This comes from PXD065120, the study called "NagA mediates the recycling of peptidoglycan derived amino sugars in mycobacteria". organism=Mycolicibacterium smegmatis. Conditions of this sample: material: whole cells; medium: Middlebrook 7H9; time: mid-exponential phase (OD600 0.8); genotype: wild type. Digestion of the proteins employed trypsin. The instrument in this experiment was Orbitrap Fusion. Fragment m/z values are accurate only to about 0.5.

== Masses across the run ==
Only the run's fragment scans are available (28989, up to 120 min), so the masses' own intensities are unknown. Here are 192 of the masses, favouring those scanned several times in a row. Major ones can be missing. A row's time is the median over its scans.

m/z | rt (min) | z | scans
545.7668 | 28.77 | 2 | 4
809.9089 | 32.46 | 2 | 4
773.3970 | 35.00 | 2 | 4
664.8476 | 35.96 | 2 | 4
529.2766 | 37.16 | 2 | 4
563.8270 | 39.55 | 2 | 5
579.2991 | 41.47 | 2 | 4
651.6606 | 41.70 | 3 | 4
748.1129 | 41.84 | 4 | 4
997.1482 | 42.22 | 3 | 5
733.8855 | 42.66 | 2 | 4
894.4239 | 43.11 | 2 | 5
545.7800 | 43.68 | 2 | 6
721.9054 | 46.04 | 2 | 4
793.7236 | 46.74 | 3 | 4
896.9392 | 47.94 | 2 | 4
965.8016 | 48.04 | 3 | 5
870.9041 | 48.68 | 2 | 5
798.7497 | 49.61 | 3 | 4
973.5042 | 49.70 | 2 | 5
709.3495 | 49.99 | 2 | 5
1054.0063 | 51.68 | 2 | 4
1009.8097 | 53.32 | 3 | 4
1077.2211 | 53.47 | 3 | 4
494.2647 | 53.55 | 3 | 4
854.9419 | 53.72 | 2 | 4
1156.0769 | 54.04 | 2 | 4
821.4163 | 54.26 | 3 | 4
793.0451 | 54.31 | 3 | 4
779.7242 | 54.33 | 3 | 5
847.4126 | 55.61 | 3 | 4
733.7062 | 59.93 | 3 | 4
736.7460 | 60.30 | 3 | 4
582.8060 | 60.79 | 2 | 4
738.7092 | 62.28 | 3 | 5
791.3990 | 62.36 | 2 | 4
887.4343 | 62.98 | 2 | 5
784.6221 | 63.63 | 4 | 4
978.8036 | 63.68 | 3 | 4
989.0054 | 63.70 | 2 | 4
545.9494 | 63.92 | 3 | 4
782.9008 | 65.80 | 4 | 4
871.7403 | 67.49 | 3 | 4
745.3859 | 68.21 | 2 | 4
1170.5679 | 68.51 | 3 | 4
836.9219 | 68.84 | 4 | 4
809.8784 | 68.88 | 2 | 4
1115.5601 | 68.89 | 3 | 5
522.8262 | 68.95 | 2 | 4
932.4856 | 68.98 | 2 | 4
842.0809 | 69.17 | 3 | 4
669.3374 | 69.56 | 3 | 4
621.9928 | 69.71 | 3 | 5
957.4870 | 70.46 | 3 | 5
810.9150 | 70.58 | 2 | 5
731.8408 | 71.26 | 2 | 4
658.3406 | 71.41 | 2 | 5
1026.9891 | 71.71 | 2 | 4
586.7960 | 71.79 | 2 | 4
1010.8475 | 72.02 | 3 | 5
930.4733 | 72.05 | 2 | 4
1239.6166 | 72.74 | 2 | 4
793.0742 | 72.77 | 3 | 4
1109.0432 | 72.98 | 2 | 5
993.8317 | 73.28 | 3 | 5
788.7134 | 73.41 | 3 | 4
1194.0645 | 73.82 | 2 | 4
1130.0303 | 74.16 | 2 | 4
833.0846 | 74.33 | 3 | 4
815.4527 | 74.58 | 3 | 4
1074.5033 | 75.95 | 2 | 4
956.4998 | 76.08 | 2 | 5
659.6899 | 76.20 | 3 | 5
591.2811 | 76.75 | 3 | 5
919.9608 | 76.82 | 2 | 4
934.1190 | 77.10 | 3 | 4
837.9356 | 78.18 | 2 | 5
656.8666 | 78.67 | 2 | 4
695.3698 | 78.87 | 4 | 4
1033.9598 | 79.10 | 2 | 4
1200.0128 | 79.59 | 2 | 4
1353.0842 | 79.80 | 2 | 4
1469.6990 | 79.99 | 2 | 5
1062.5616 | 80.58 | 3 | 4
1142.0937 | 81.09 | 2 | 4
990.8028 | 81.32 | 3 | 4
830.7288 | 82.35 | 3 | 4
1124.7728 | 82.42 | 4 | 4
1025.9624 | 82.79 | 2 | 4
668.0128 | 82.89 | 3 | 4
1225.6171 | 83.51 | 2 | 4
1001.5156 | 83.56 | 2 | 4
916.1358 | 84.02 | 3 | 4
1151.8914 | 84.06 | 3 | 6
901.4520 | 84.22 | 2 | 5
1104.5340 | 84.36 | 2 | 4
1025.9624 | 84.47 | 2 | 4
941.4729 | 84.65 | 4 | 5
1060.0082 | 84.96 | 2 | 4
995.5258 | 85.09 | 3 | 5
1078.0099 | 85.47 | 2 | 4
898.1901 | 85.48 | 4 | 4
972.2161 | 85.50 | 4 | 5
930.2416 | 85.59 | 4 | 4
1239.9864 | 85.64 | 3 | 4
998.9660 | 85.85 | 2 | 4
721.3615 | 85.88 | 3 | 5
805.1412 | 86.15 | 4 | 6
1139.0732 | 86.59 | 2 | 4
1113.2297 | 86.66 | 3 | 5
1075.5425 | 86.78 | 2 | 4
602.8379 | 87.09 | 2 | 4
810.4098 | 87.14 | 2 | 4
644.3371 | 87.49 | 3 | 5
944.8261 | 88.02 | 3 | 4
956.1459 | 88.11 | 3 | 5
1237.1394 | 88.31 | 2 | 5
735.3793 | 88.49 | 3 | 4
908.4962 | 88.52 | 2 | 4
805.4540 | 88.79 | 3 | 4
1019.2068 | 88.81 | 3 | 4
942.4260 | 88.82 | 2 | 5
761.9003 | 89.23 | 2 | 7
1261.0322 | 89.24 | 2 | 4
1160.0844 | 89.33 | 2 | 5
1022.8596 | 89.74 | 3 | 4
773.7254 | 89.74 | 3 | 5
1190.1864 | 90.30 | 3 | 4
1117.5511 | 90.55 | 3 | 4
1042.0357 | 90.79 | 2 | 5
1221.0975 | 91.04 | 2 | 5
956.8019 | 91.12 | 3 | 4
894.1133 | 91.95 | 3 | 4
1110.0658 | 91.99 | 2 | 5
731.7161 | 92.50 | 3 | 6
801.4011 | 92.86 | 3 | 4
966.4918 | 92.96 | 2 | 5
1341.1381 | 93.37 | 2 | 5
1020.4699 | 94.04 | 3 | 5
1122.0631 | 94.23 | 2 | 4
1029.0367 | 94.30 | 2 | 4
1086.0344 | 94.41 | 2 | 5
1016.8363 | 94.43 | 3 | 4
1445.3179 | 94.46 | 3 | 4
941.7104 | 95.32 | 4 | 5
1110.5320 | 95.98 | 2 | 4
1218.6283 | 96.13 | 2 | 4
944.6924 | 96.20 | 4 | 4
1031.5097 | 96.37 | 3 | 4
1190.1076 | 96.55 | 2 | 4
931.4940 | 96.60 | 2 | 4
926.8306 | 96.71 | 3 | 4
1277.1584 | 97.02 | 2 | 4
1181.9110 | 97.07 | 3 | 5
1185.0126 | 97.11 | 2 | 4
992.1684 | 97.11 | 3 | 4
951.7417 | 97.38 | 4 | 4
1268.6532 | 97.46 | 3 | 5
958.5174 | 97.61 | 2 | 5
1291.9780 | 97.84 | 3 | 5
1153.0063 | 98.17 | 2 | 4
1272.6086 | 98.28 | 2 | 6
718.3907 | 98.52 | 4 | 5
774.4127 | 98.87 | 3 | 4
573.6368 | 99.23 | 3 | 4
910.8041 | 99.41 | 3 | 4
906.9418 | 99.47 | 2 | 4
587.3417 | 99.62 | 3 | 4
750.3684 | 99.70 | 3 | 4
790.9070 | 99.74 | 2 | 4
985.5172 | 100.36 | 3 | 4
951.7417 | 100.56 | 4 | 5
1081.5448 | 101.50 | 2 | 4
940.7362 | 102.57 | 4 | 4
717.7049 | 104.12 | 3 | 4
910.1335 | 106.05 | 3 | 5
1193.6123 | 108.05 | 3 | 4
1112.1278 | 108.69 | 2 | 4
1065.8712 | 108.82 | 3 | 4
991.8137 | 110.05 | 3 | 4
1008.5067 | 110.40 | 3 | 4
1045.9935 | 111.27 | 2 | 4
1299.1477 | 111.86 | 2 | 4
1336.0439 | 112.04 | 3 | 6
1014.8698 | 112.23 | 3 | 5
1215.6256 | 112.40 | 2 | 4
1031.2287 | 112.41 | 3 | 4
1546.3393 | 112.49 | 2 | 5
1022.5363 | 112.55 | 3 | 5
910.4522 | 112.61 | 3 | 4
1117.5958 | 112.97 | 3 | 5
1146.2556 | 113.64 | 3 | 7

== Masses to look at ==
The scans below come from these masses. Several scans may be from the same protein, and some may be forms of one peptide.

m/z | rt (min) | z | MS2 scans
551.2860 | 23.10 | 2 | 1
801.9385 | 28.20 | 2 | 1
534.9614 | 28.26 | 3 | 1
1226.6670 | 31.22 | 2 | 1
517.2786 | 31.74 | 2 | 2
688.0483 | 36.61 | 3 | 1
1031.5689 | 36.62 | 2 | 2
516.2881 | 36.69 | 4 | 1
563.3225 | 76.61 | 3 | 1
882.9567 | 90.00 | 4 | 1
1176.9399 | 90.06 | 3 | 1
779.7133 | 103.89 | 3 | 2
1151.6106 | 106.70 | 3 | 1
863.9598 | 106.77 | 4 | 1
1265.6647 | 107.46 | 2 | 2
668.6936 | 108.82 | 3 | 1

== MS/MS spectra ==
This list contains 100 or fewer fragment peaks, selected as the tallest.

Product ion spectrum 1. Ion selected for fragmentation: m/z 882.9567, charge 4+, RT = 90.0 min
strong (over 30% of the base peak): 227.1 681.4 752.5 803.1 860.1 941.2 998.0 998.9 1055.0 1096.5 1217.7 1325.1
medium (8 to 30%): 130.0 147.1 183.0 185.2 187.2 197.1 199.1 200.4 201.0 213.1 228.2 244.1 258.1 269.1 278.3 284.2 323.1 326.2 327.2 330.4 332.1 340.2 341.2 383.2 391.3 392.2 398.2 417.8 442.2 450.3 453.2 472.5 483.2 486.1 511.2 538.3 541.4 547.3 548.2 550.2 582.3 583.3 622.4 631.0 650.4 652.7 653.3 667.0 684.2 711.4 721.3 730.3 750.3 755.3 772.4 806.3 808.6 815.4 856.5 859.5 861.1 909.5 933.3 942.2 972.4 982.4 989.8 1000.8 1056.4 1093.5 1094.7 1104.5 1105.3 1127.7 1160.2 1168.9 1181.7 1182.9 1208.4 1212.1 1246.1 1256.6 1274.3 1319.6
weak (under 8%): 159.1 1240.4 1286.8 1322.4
Plausible peptides:
1) MHAIEVAETGGPEVLNYIERPEPSPGPGEVLIK (prob. 99%)
From: Quinone reductase qor (NADPH:quinone reductase) (Zeta-crystallin protein) (MSMEI_3027, I7G8G0)
Explained peaks: y1+ (147.1), y4+ (472.5), y9+ (909.5), y11+ (1093.5), y13+ (1319.6), y15++ (803.1), y16++ (859.5), y17++ (941.2), y18++ (998.0), y19++ (1055.0), y20++ (1104.5), y21++ (1168.9), y23++ (1246.1), y24++ (1274.3), y25++ (1325.1), b2+ (269.1), b3+ (340.2), b4+ (453.2), b4++ (227.1), b5+ (582.3), b6+ (681.4), b7+ (752.5), b9+ (982.4), b11+ (1096.5), b13+ (1322.4), b14++ (711.4)

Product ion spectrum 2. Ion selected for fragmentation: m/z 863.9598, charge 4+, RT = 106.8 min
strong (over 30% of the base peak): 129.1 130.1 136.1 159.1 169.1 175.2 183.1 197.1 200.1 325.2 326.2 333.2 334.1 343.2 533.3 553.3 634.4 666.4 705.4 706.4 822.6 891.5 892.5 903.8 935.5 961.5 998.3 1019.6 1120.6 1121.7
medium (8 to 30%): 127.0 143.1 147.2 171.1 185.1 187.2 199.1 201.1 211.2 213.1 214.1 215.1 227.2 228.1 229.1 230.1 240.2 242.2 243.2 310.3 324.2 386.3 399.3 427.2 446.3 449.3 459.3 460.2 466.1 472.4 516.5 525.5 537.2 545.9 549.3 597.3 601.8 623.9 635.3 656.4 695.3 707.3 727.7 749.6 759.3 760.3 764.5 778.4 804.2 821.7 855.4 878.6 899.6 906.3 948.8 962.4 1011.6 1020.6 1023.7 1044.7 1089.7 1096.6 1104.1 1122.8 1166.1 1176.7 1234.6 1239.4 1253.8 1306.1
Plausible peptides:
1) STYPVQPSDTVLVHAGAGGVGLILTQWATSLGTR (prob. 90%)
From: Quinone reductase qor (NADPH:quinone reductase) (Zeta-crystallin protein) (MSMEI_3027, I7G8G0)
Explained peaks: y1+ (175.2), y3+ (333.2), y4+ (446.3), y5+ (533.3), y6+ (634.4), y7+ (705.4), y8+ (891.5), y9+ (1019.6), y10+ (1120.6), b4+ (449.3), a3+ (324.2), immonium Y (136.1), immonium W (159.1), y6+ isotope (635.3), y8+ isotope (892.5), y9+ isotope (1020.6)

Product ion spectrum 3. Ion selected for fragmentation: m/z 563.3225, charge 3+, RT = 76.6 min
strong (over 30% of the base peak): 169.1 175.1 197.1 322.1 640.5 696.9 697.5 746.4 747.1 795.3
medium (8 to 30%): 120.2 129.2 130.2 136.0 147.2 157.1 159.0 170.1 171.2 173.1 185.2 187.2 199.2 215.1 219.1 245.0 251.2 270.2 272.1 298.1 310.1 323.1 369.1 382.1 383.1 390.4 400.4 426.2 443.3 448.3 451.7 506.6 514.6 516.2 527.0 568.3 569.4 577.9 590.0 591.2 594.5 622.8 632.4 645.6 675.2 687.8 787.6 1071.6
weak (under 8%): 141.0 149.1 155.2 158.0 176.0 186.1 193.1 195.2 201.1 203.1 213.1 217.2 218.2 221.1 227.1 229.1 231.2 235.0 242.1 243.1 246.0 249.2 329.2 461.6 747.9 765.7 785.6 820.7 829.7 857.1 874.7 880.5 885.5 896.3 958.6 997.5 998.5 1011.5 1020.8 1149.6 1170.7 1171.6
Plausible peptides:
1) VPVLTFERPVVEFR (prob. 99%)
From: GCN5-related N-acetyltransferase (MSMEG_5221, A0R2S9)
Explained peaks: y1+ (175.1), y2+ (322.1), y6+ (746.4), y7++ (451.7), y8++ (516.2), y9++ (590.0), y10++ (640.5), y11++ (696.9), y13++ (795.3), b2+ (197.1), y1-H2O+ (157.1), a2+ (169.1)

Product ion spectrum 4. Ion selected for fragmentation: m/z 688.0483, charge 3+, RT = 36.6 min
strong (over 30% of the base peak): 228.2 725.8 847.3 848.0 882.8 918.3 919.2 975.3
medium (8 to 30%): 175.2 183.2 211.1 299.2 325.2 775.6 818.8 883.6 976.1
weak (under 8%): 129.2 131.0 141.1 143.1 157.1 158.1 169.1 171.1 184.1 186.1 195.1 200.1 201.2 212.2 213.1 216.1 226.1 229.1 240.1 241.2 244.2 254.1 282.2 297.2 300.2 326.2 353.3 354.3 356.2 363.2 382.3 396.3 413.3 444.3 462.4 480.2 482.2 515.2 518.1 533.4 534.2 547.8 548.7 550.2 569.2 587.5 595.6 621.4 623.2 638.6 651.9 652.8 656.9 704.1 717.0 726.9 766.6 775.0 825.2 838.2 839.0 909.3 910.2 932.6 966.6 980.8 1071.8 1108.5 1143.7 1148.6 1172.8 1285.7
Plausible peptides:
1) LNAAGSVFLTRPTLAHHTR (prob. 99%)
From: Quinone reductase qor (NADPH:quinone reductase) (Zeta-crystallin protein) (MSMEI_3027, I7G8G0)
Explained peaks: y1+ (175.2), y3+ (413.3), y4+ (550.2), y5+ (621.4), y8+ (932.6), y11++ (651.9), y12++ (725.8), y13++ (775.0), y14++ (818.8), y15++ (847.3), y16++ (882.8), y17++ (918.3), y18++ (975.3), b2+ (228.2), b3+ (299.2), y1-H2O+ (157.1), y1-NH3+ (158.1), y3-NH3+ (396.3), b2-NH3+ (211.1), b3-NH3+ (282.2), a2+ (200.1)

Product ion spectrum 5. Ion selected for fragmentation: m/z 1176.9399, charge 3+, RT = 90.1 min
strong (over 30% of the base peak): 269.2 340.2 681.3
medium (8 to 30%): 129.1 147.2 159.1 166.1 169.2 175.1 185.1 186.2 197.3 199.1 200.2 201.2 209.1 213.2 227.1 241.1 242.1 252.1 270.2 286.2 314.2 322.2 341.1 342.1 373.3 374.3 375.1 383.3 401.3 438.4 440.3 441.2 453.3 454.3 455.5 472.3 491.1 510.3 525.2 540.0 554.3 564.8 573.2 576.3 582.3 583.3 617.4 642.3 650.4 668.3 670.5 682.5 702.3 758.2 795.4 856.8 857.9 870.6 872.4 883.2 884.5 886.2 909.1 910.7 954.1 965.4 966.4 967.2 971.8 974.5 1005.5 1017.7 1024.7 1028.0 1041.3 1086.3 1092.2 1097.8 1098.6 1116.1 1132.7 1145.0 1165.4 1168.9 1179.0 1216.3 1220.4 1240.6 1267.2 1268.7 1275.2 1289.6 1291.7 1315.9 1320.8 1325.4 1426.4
The same neutral mass as scan 1, at another charge and at about the same time. Shared peaks include scan 1's b3+, b4+, b4++, b5+, b6+, y1+, y4+ and y21++.
Plausible peptides:
1) MHAIEVAETGGPEVLNYIERPEPSPGPGEVLIK (prob. 90%)
From: Quinone reductase qor (NADPH:quinone reductase) (Zeta-crystallin protein) (MSMEI_3027, I7G8G0)
Explained peaks: y1+ (147.2), y3+ (373.3), y4+ (472.3), y21++ (1168.9), b2+ (269.2), b3+ (340.2), b4+ (453.3), b4++ (227.1), b5+ (582.3), b6+ (681.3), b23++ (1267.2), y1-H2O+ (129.1), b3-H2O+ (322.2), a2+ (241.1), a5+ (554.3), b6+ isotope (682.5)

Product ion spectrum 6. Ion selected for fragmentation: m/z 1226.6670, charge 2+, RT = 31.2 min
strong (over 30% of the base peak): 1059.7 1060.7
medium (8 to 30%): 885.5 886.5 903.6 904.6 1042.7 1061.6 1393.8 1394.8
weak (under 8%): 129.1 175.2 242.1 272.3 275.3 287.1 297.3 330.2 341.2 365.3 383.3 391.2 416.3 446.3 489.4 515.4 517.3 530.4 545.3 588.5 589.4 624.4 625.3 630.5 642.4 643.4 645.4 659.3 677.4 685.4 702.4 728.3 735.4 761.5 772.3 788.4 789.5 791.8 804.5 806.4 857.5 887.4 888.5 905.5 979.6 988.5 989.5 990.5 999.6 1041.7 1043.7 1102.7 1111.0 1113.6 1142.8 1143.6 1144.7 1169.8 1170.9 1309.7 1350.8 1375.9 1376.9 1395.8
Plausible peptides:
1) TLAPGGAVVVGGAVDSSELLRGRDR (prob. 90%)
From: Spermatogenesis-associated protein 20-like TRX domain-containing protein (MSMEI_5121, I7FJQ8)
Explained peaks: y1+ (175.2), y5+ (659.3), y7+ (885.5), y5-NH3+ (642.4), y5-NH3+ isotope (643.4), y7+ isotope (886.5)

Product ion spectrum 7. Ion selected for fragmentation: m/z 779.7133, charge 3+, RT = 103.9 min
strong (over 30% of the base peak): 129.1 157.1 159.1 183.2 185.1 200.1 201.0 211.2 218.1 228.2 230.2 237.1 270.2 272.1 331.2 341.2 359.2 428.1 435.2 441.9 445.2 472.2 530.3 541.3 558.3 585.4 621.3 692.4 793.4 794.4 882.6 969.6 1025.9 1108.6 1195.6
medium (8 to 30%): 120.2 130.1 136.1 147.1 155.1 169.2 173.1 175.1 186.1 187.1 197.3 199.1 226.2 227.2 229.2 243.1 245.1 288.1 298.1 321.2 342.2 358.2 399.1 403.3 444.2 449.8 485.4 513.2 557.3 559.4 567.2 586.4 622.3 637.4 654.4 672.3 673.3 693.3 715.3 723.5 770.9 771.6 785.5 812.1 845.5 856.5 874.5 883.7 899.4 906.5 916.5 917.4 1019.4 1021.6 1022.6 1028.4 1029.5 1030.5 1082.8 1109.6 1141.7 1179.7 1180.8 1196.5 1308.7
Plausible peptides: unknown

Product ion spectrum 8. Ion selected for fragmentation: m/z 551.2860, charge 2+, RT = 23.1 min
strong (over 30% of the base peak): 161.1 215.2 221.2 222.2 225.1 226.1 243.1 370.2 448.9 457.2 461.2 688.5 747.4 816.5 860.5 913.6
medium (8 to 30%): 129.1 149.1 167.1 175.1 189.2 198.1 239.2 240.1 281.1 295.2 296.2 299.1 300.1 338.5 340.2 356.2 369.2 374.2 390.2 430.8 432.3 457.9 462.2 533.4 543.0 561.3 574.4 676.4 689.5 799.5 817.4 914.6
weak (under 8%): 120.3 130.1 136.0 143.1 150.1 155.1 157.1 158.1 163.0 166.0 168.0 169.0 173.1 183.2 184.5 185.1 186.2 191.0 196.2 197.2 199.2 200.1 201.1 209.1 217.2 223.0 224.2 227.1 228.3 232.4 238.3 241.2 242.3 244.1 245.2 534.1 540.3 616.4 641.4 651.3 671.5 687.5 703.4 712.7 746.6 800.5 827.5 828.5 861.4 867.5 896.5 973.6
Plausible peptides:
1) TSPQNLASQR (prob. 98%)
From: GCN5-related N-acetyltransferase (MSMEG_5221, A0R2S9)
Explained peaks: y1+ (175.1), y3+ (390.2), y4+ (461.2), y5+ (574.4), y6+ (688.5), y7+ (816.5), y8+ (913.6), y8++ (457.2), b2+ (189.2), b6+ (641.4), b8+ (799.5), y1-H2O+ (157.1), y6-NH3+ (671.5), y8-NH3+ (896.5), a2+ (161.1), y4+ isotope (462.2), y6+ isotope (689.5), b8+ isotope (800.5), y7+ isotope (817.4), y8+ isotope (914.6)

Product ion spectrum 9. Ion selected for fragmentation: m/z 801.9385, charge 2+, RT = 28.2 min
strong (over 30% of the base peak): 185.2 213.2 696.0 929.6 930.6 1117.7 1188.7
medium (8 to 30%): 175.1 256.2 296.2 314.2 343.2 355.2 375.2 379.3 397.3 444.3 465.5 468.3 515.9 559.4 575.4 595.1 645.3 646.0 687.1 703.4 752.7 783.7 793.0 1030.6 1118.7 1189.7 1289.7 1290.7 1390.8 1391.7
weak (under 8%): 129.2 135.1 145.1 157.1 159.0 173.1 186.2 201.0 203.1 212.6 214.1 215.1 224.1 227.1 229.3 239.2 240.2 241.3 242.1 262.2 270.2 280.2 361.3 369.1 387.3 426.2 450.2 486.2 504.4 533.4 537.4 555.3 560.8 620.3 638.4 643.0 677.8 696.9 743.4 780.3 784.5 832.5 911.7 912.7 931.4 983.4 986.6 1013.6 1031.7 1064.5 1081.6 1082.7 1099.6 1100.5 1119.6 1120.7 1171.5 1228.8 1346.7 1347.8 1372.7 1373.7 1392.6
Plausible peptides:
1) VITTASTPEKAELSR (prob. 99%)
From: Quinone reductase qor (NADPH:quinone reductase) (Zeta-crystallin protein) (MSMEI_3027, I7G8G0)
Explained peaks: y1+ (175.1), y2+ (262.2), y3+ (375.2), y4+ (504.4), y5+ (575.4), y6+ (703.4), y7+ (832.5), y8+ (929.6), y8++ (465.5), y9+ (1030.6), y9++ (515.9), y10+ (1117.7), y10++ (559.4), y11+ (1188.7), y11++ (595.1), y12+ (1289.7), y12++ (645.3), y13+ (1390.8), y13++ (696.0), y14++ (752.7), b2+ (213.2), b3+ (314.2), b12+ (1228.8), y1-H2O+ (157.1), y9-NH3+ (1013.6), y13-H2O+ (1372.7), y13-H2O++ (687.1), b3-H2O+ (296.2), b4-H2O+ (397.3), b5-H2O+ (468.3), b6-H2O+ (555.3), b11-H2O+ (1081.6), b11-NH3+ (1082.7), a2+ (185.2), a4+ (387.3), precursor-H2O++ (793.0), y8+ isotope (930.6), y9+ isotope (1031.7), y10+ isotope (1118.7), y11+ isotope (1189.7), y12+ isotope (1290.7), y13+ isotope (1391.7)

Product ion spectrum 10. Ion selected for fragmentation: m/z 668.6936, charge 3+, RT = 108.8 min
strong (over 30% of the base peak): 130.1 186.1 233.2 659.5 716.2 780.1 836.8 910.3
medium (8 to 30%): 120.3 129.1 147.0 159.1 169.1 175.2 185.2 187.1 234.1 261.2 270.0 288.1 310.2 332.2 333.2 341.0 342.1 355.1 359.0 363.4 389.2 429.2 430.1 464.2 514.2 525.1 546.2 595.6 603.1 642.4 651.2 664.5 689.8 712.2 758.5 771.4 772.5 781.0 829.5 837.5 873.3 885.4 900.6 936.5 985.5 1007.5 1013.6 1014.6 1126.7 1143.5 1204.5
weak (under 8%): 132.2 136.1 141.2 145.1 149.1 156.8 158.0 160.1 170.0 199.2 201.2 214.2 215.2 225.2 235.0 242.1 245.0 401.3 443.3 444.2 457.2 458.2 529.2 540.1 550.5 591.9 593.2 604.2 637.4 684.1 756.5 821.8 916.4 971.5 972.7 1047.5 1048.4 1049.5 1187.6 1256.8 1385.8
Plausible peptides:
1) ANFLQLLTAVAETWRDR (prob. 99%)
From: Spermatogenesis-associated protein 20-like TRX domain-containing protein (MSMEI_5121, I7FJQ8)
Explained peaks: y1+ (175.2), y10+ (1204.5), y10++ (603.1), y11++ (659.5), y12++ (716.2), y14++ (836.8), y15++ (910.3), b2+ (186.1), b3+ (333.2), b9+ (972.7), y7-NH3+ (916.4), y10-NH3+ (1187.6), b2-NH3+ (169.1), a7+ (772.5), b4-NH3+ or y3-NH3+ (429.2), y13++ or b14++ (780.1), immonium F (120.3), immonium W (159.1)

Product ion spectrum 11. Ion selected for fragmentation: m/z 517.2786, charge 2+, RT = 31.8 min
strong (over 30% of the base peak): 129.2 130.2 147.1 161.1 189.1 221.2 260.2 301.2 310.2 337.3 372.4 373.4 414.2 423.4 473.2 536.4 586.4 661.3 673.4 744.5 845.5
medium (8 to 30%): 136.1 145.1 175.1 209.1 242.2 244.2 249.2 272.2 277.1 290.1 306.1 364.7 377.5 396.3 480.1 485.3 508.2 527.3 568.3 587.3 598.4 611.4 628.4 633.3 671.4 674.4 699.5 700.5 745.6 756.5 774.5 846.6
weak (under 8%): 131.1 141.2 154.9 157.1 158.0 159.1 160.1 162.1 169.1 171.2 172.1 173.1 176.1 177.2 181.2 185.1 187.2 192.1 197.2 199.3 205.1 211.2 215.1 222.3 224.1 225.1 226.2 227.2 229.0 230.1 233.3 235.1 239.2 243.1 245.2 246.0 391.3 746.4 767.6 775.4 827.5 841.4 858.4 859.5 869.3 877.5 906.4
Plausible peptides:
1) GMTAHYLLK (prob. 99%)
From: Quinone reductase qor (NADPH:quinone reductase) (Zeta-crystallin protein) (MSMEI_3027, I7G8G0)
Explained peaks: y1+ (147.1), y2+ (260.2), y3+ (373.4), y4+ (536.4), y5+ (673.4), y5++ (337.3), y6+ (744.5), y7+ (845.5), y7++ (423.4), b2+ (189.1), b3+ (290.1), b6+ (661.3), b7+ (774.5), y1-H2O+ (129.2), y2-H2O+ (242.2), y7-H2O+ (827.5), b2-H2O+ (171.2), b3-H2O+ (272.2), b7-H2O+ (756.5), a2+ (161.1), a6+ (633.3), precursor-H2O++ (508.2), immonium Y (136.1), y5+ isotope (674.4), y6+ isotope (745.6), b7+ isotope (775.4), y7+ isotope (846.6)

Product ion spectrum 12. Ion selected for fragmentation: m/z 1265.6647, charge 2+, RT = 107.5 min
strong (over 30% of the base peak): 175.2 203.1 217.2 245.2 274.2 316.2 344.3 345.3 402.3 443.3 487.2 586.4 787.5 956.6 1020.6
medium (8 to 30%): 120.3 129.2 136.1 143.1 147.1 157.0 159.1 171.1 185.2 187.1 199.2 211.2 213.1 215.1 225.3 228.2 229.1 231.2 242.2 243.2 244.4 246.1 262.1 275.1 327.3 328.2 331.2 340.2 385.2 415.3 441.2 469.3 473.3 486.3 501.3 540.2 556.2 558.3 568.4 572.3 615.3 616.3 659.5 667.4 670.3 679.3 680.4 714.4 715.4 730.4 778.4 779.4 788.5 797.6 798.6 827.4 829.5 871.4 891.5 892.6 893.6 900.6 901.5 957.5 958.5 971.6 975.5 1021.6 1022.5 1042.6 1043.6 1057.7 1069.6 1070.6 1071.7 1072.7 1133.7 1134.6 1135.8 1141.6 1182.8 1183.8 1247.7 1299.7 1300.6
Plausible peptides:
1) ELPFVVGTEVC(cam)GTVAAIGNDVAALK (prob. 99%)
From: Quinone reductase qor (NADPH:quinone reductase) (Zeta-crystallin protein) (MSMEI_3027, I7G8G0)
Explained peaks: y1+ (147.1), y3+ (331.2), y4+ (402.3), y5+ (501.3), y7+ (730.4), y8+ (787.5), y9+ (900.6), y10+ (971.6), y11+ (1042.6), y12+ (1141.6), y14+ (1299.7), b3+ (340.2), b4+ (487.2), b5+ (586.4), y1-H2O+ (129.2), y2-H2O+ (242.2), b4-H2O+ (469.3), b5-H2O+ (568.4), b6-H2O+ (667.4), a2+ (215.1), a5+ (558.3), a7+ (714.4), b2+ or y2-NH3+ (243.2), y8+ isotope (788.5), y9+ isotope (901.5), y14+ isotope (1300.6)

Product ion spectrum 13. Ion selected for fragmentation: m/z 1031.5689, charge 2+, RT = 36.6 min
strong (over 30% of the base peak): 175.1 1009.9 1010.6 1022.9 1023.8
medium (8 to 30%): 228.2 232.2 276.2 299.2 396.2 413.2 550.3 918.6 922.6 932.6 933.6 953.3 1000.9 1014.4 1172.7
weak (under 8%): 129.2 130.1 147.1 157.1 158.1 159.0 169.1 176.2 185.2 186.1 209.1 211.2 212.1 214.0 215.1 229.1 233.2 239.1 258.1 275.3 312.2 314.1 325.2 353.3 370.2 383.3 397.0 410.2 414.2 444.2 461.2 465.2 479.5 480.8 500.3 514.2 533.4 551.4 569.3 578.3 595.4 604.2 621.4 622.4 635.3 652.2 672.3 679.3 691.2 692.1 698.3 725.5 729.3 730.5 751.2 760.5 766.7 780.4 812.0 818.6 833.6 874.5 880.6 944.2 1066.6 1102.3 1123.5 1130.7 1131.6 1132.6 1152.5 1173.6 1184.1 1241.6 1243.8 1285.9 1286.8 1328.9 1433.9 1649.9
The same neutral mass as scan 4, at another charge and at about the same time. Shared peaks include that scan's b2+, b3+, y1+, y3+, y4+, y5+ and y8+.
Plausible peptides:
1) LNAAGSVFLTRPTLAHHTR (prob. 99%)
From: Quinone reductase qor (NADPH:quinone reductase) (Zeta-crystallin protein) (MSMEI_3027, I7G8G0)
Explained peaks: y1+ (175.1), y2+ (276.2), y3+ (413.2), y4+ (550.3), y5+ (621.4), y8+ (932.6), b2+ (228.2), b3+ (299.2), b4+ (370.2), b8+ (760.5), b11+ (1130.7), b13+ (1328.9), b16+ (1649.9), y1-H2O+ (157.1), y2-H2O+ (258.1), y3-NH3+ (396.2), y10-NH3+ (1172.7), b2-NH3+ (211.2), b4-NH3+ (353.3), b5-NH3+ (410.2), precursor-H2O++ (1022.9), b11+ isotope (1131.6), y10-NH3+ isotope (1173.6)

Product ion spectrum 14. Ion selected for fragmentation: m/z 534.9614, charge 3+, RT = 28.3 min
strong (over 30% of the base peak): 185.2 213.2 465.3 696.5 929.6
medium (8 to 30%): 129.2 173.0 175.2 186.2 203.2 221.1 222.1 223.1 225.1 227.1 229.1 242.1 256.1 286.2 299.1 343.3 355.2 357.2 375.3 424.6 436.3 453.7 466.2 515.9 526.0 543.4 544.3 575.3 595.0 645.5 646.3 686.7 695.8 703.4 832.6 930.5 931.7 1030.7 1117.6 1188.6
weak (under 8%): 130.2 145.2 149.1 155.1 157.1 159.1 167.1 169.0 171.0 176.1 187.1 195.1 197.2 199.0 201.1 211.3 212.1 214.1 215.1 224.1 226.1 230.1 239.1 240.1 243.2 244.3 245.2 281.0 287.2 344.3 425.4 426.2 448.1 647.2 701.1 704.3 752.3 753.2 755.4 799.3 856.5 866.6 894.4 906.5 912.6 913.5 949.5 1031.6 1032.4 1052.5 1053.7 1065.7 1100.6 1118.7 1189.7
Same neutral mass as scan 9, at another charge and at about the same time. The peaks in common include that scan's y8++, y9+, y9++, y10+, y11+, y11++, y12++ and y13++.
Plausible peptides:
1) VITTASTPEKAELSR (prob. 99%)
From: Quinone reductase qor (NADPH:quinone reductase) (Zeta-crystallin protein) (MSMEI_3027, I7G8G0)
Explained peaks: y1+ (175.2), y3+ (375.3), y5+ (575.3), y6+ (703.4), y7+ (832.6), y8+ (929.6), y8++ (465.3), y9+ (1030.7), y9++ (515.9), y10+ (1117.6), y11+ (1188.6), y11++ (595.0), y12++ (645.5), y13++ (695.8), b2+ (213.2), y1-H2O+ (157.1), y3-H2O+ (357.2), y10-NH3+ (1100.6), a2+ (185.2), a3+ (286.2), y8+ isotope (930.5), y9+ isotope (1031.6), y10+ isotope (1118.7), y11+ isotope (1189.7)

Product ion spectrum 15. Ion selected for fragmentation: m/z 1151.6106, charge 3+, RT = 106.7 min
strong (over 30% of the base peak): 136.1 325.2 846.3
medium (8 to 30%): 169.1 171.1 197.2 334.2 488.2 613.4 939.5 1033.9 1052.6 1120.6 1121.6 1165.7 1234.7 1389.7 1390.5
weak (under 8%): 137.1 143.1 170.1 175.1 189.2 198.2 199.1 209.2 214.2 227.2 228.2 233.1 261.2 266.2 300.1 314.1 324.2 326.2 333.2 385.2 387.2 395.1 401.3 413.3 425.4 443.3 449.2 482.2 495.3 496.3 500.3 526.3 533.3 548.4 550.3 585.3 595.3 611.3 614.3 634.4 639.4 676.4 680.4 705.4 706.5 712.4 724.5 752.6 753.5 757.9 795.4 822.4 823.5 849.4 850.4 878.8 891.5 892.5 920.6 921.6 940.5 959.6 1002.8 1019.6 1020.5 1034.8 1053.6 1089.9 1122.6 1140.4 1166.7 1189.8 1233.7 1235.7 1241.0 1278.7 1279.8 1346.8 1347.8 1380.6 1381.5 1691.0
The same neutral mass as scan 2, at another charge and at about the same time. The peaks in common include scan 2's y1+, y3+, y5+, y6+, y7+, y8+, y9+ and y10+.
Plausible peptides:
1) STYPVQPSDTVLVHAGAGGVGLILTQWATSLGTR (prob. 90%)
From: Quinone reductase qor (NADPH:quinone reductase) (Zeta-crystallin protein) (MSMEI_3027, I7G8G0)
Explained peaks: y1+ (175.1), y3+ (333.2), y5+ (533.3), y6+ (634.4), y7+ (705.4), y8+ (891.5), y9+ (1019.6), y10+ (1120.6), y11+ (1233.7), y12+ (1346.8), y21++ (1033.9), y28++ (1389.7), b2+ (189.2), b4+ (449.2), b5+ (548.4), b6+ (676.4), b9++ (488.2), b2-H2O+ (171.1), b3-H2O+ (334.2), a3+ (324.2), immonium Y (136.1), y9+ isotope (1020.5), y10+ isotope (1121.6)

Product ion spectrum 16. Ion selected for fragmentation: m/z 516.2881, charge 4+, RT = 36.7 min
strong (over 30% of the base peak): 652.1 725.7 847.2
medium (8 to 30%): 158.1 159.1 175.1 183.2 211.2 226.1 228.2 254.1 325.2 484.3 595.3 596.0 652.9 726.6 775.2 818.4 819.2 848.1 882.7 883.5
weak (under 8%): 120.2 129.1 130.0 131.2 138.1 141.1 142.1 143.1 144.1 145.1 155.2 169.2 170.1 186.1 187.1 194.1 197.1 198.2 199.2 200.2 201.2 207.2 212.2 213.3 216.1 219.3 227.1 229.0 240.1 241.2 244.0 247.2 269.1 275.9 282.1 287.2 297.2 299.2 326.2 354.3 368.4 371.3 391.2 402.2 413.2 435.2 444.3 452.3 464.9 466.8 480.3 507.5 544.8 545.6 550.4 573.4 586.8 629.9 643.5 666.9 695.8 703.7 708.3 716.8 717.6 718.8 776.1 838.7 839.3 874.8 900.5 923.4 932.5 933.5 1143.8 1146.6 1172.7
The same neutral mass as scan 13, in a different charge state and at about the same time. Shared peaks include that scan's b2+, b3+, y1+, y3+, y4+ and y8+.
Plausible peptides:
1) LNAAGSVFLTRPTLAHHTR (prob. 99%)
From: Quinone reductase qor (NADPH:quinone reductase) (Zeta-crystallin protein) (MSMEI_3027, I7G8G0)
Explained peaks: y1+ (175.1), y3+ (413.2), y4+ (550.4), y8+ (932.5), y11++ (652.1), y12++ (725.7), y12+++ (484.3), y13++ (775.2), y15++ (847.2), y16++ (882.7), b2+ (228.2), b3+ (299.2), y1-NH3+ (158.1), b2-NH3+ (211.2), b3-NH3+ (282.1), a2+ (200.2), y10++ or b7-H2O+ (595.3), y14++ or y7-NH3+ (818.4), y8+ isotope (933.5)

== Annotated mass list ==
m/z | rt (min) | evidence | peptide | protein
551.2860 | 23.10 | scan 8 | TSPQNLASQR | GCN5-related N-acetyltransferase (A0R2S9)
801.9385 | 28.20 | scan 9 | VITTASTPEKAELSR | Quinone reductase qor (NADPH:quinone reductase) (Zeta-crystallin protein) (I7G8G0)
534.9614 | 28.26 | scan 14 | VITTASTPEKAELSR | Quinone reductase qor (NADPH:quinone reductase) (Zeta-crystallin protein) (I7G8G0)
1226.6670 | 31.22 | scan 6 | TLAPGGAVVVGGAVDSSELLRGRDR | Spermatogenesis-associated protein 20-like TRX domain-containing protein (I7FJQ8)
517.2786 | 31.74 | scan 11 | GMTAHYLLK | Quinone reductase qor (NADPH:quinone reductase) (Zeta-crystallin protein) (I7G8G0)
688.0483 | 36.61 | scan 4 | LNAAGSVFLTRPTLAHHTR | Quinone reductase qor (NADPH:quinone reductase) (Zeta-crystallin protein) (I7G8G0)
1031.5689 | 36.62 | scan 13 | LNAAGSVFLTRPTLAHHTR | Quinone reductase qor (NADPH:quinone reductase) (Zeta-crystallin protein) (I7G8G0)
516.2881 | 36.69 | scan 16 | LNAAGSVFLTRPTLAHHTR | Quinone reductase qor (NADPH:quinone reductase) (Zeta-crystallin protein) (I7G8G0)
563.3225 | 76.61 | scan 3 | VPVLTFERPVVEFR | GCN5-related N-acetyltransferase (A0R2S9)
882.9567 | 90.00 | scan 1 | MHAIEVAETGGPEVLNYIERPEPSPGPGEVLIK | Quinone reductase qor (NADPH:quinone reductase) (Zeta-crystallin protein) (I7G8G0)
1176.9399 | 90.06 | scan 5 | MHAIEVAETGGPEVLNYIERPEPSPGPGEVLIK | Quinone reductase qor (NADPH:quinone reductase) (Zeta-crystallin protein) (I7G8G0)
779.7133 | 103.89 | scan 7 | unknown | -
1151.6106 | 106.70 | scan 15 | STYPVQPSDTVLVHAGAGGVGLILTQWATSLGTR | Quinone reductase qor (NADPH:quinone reductase) (Zeta-crystallin protein) (I7G8G0)
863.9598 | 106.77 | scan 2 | STYPVQPSDTVLVHAGAGGVGLILTQWATSLGTR | Quinone reductase qor (NADPH:quinone reductase) (Zeta-crystallin protein) (I7G8G0)
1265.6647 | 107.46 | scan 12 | ELPFVVGTEVC(cam)GTVAAIGNDVAALK | Quinone reductase qor (NADPH:quinone reductase) (Zeta-crystallin protein) (I7G8G0)
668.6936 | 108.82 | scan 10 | ANFLQLLTAVAETWRDR | Spermatogenesis-associated protein 20-like TRX domain-containing protein (I7FJQ8)

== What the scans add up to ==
- Scans 1, 2, 4, 5, 9, 11, 12, 13, 14, 15 and 16: 6 peptides of Quinone reductase qor (NADPH:quinone reductase) (Zeta-crystallin protein) (MSMEI_3027, I7G8G0). These scans cover residues 1-33, 54-78, 122-179 and 254-272 of its 326 residues.
- Scans 3 and 8: 2 peptides of GCN5-related N-acetyltransferase (MSMEG_5221, A0R2S9). These scans cover residues 135-144 and 168-181 of its 184 residues.
- Scans 6 and 10: 2 peptides of Spermatogenesis-associated protein 20-like TRX domain-containing protein (MSMEI_5121, I7FJQ8). These scans cover residues 126-142 and 600-624 of its 657 residues.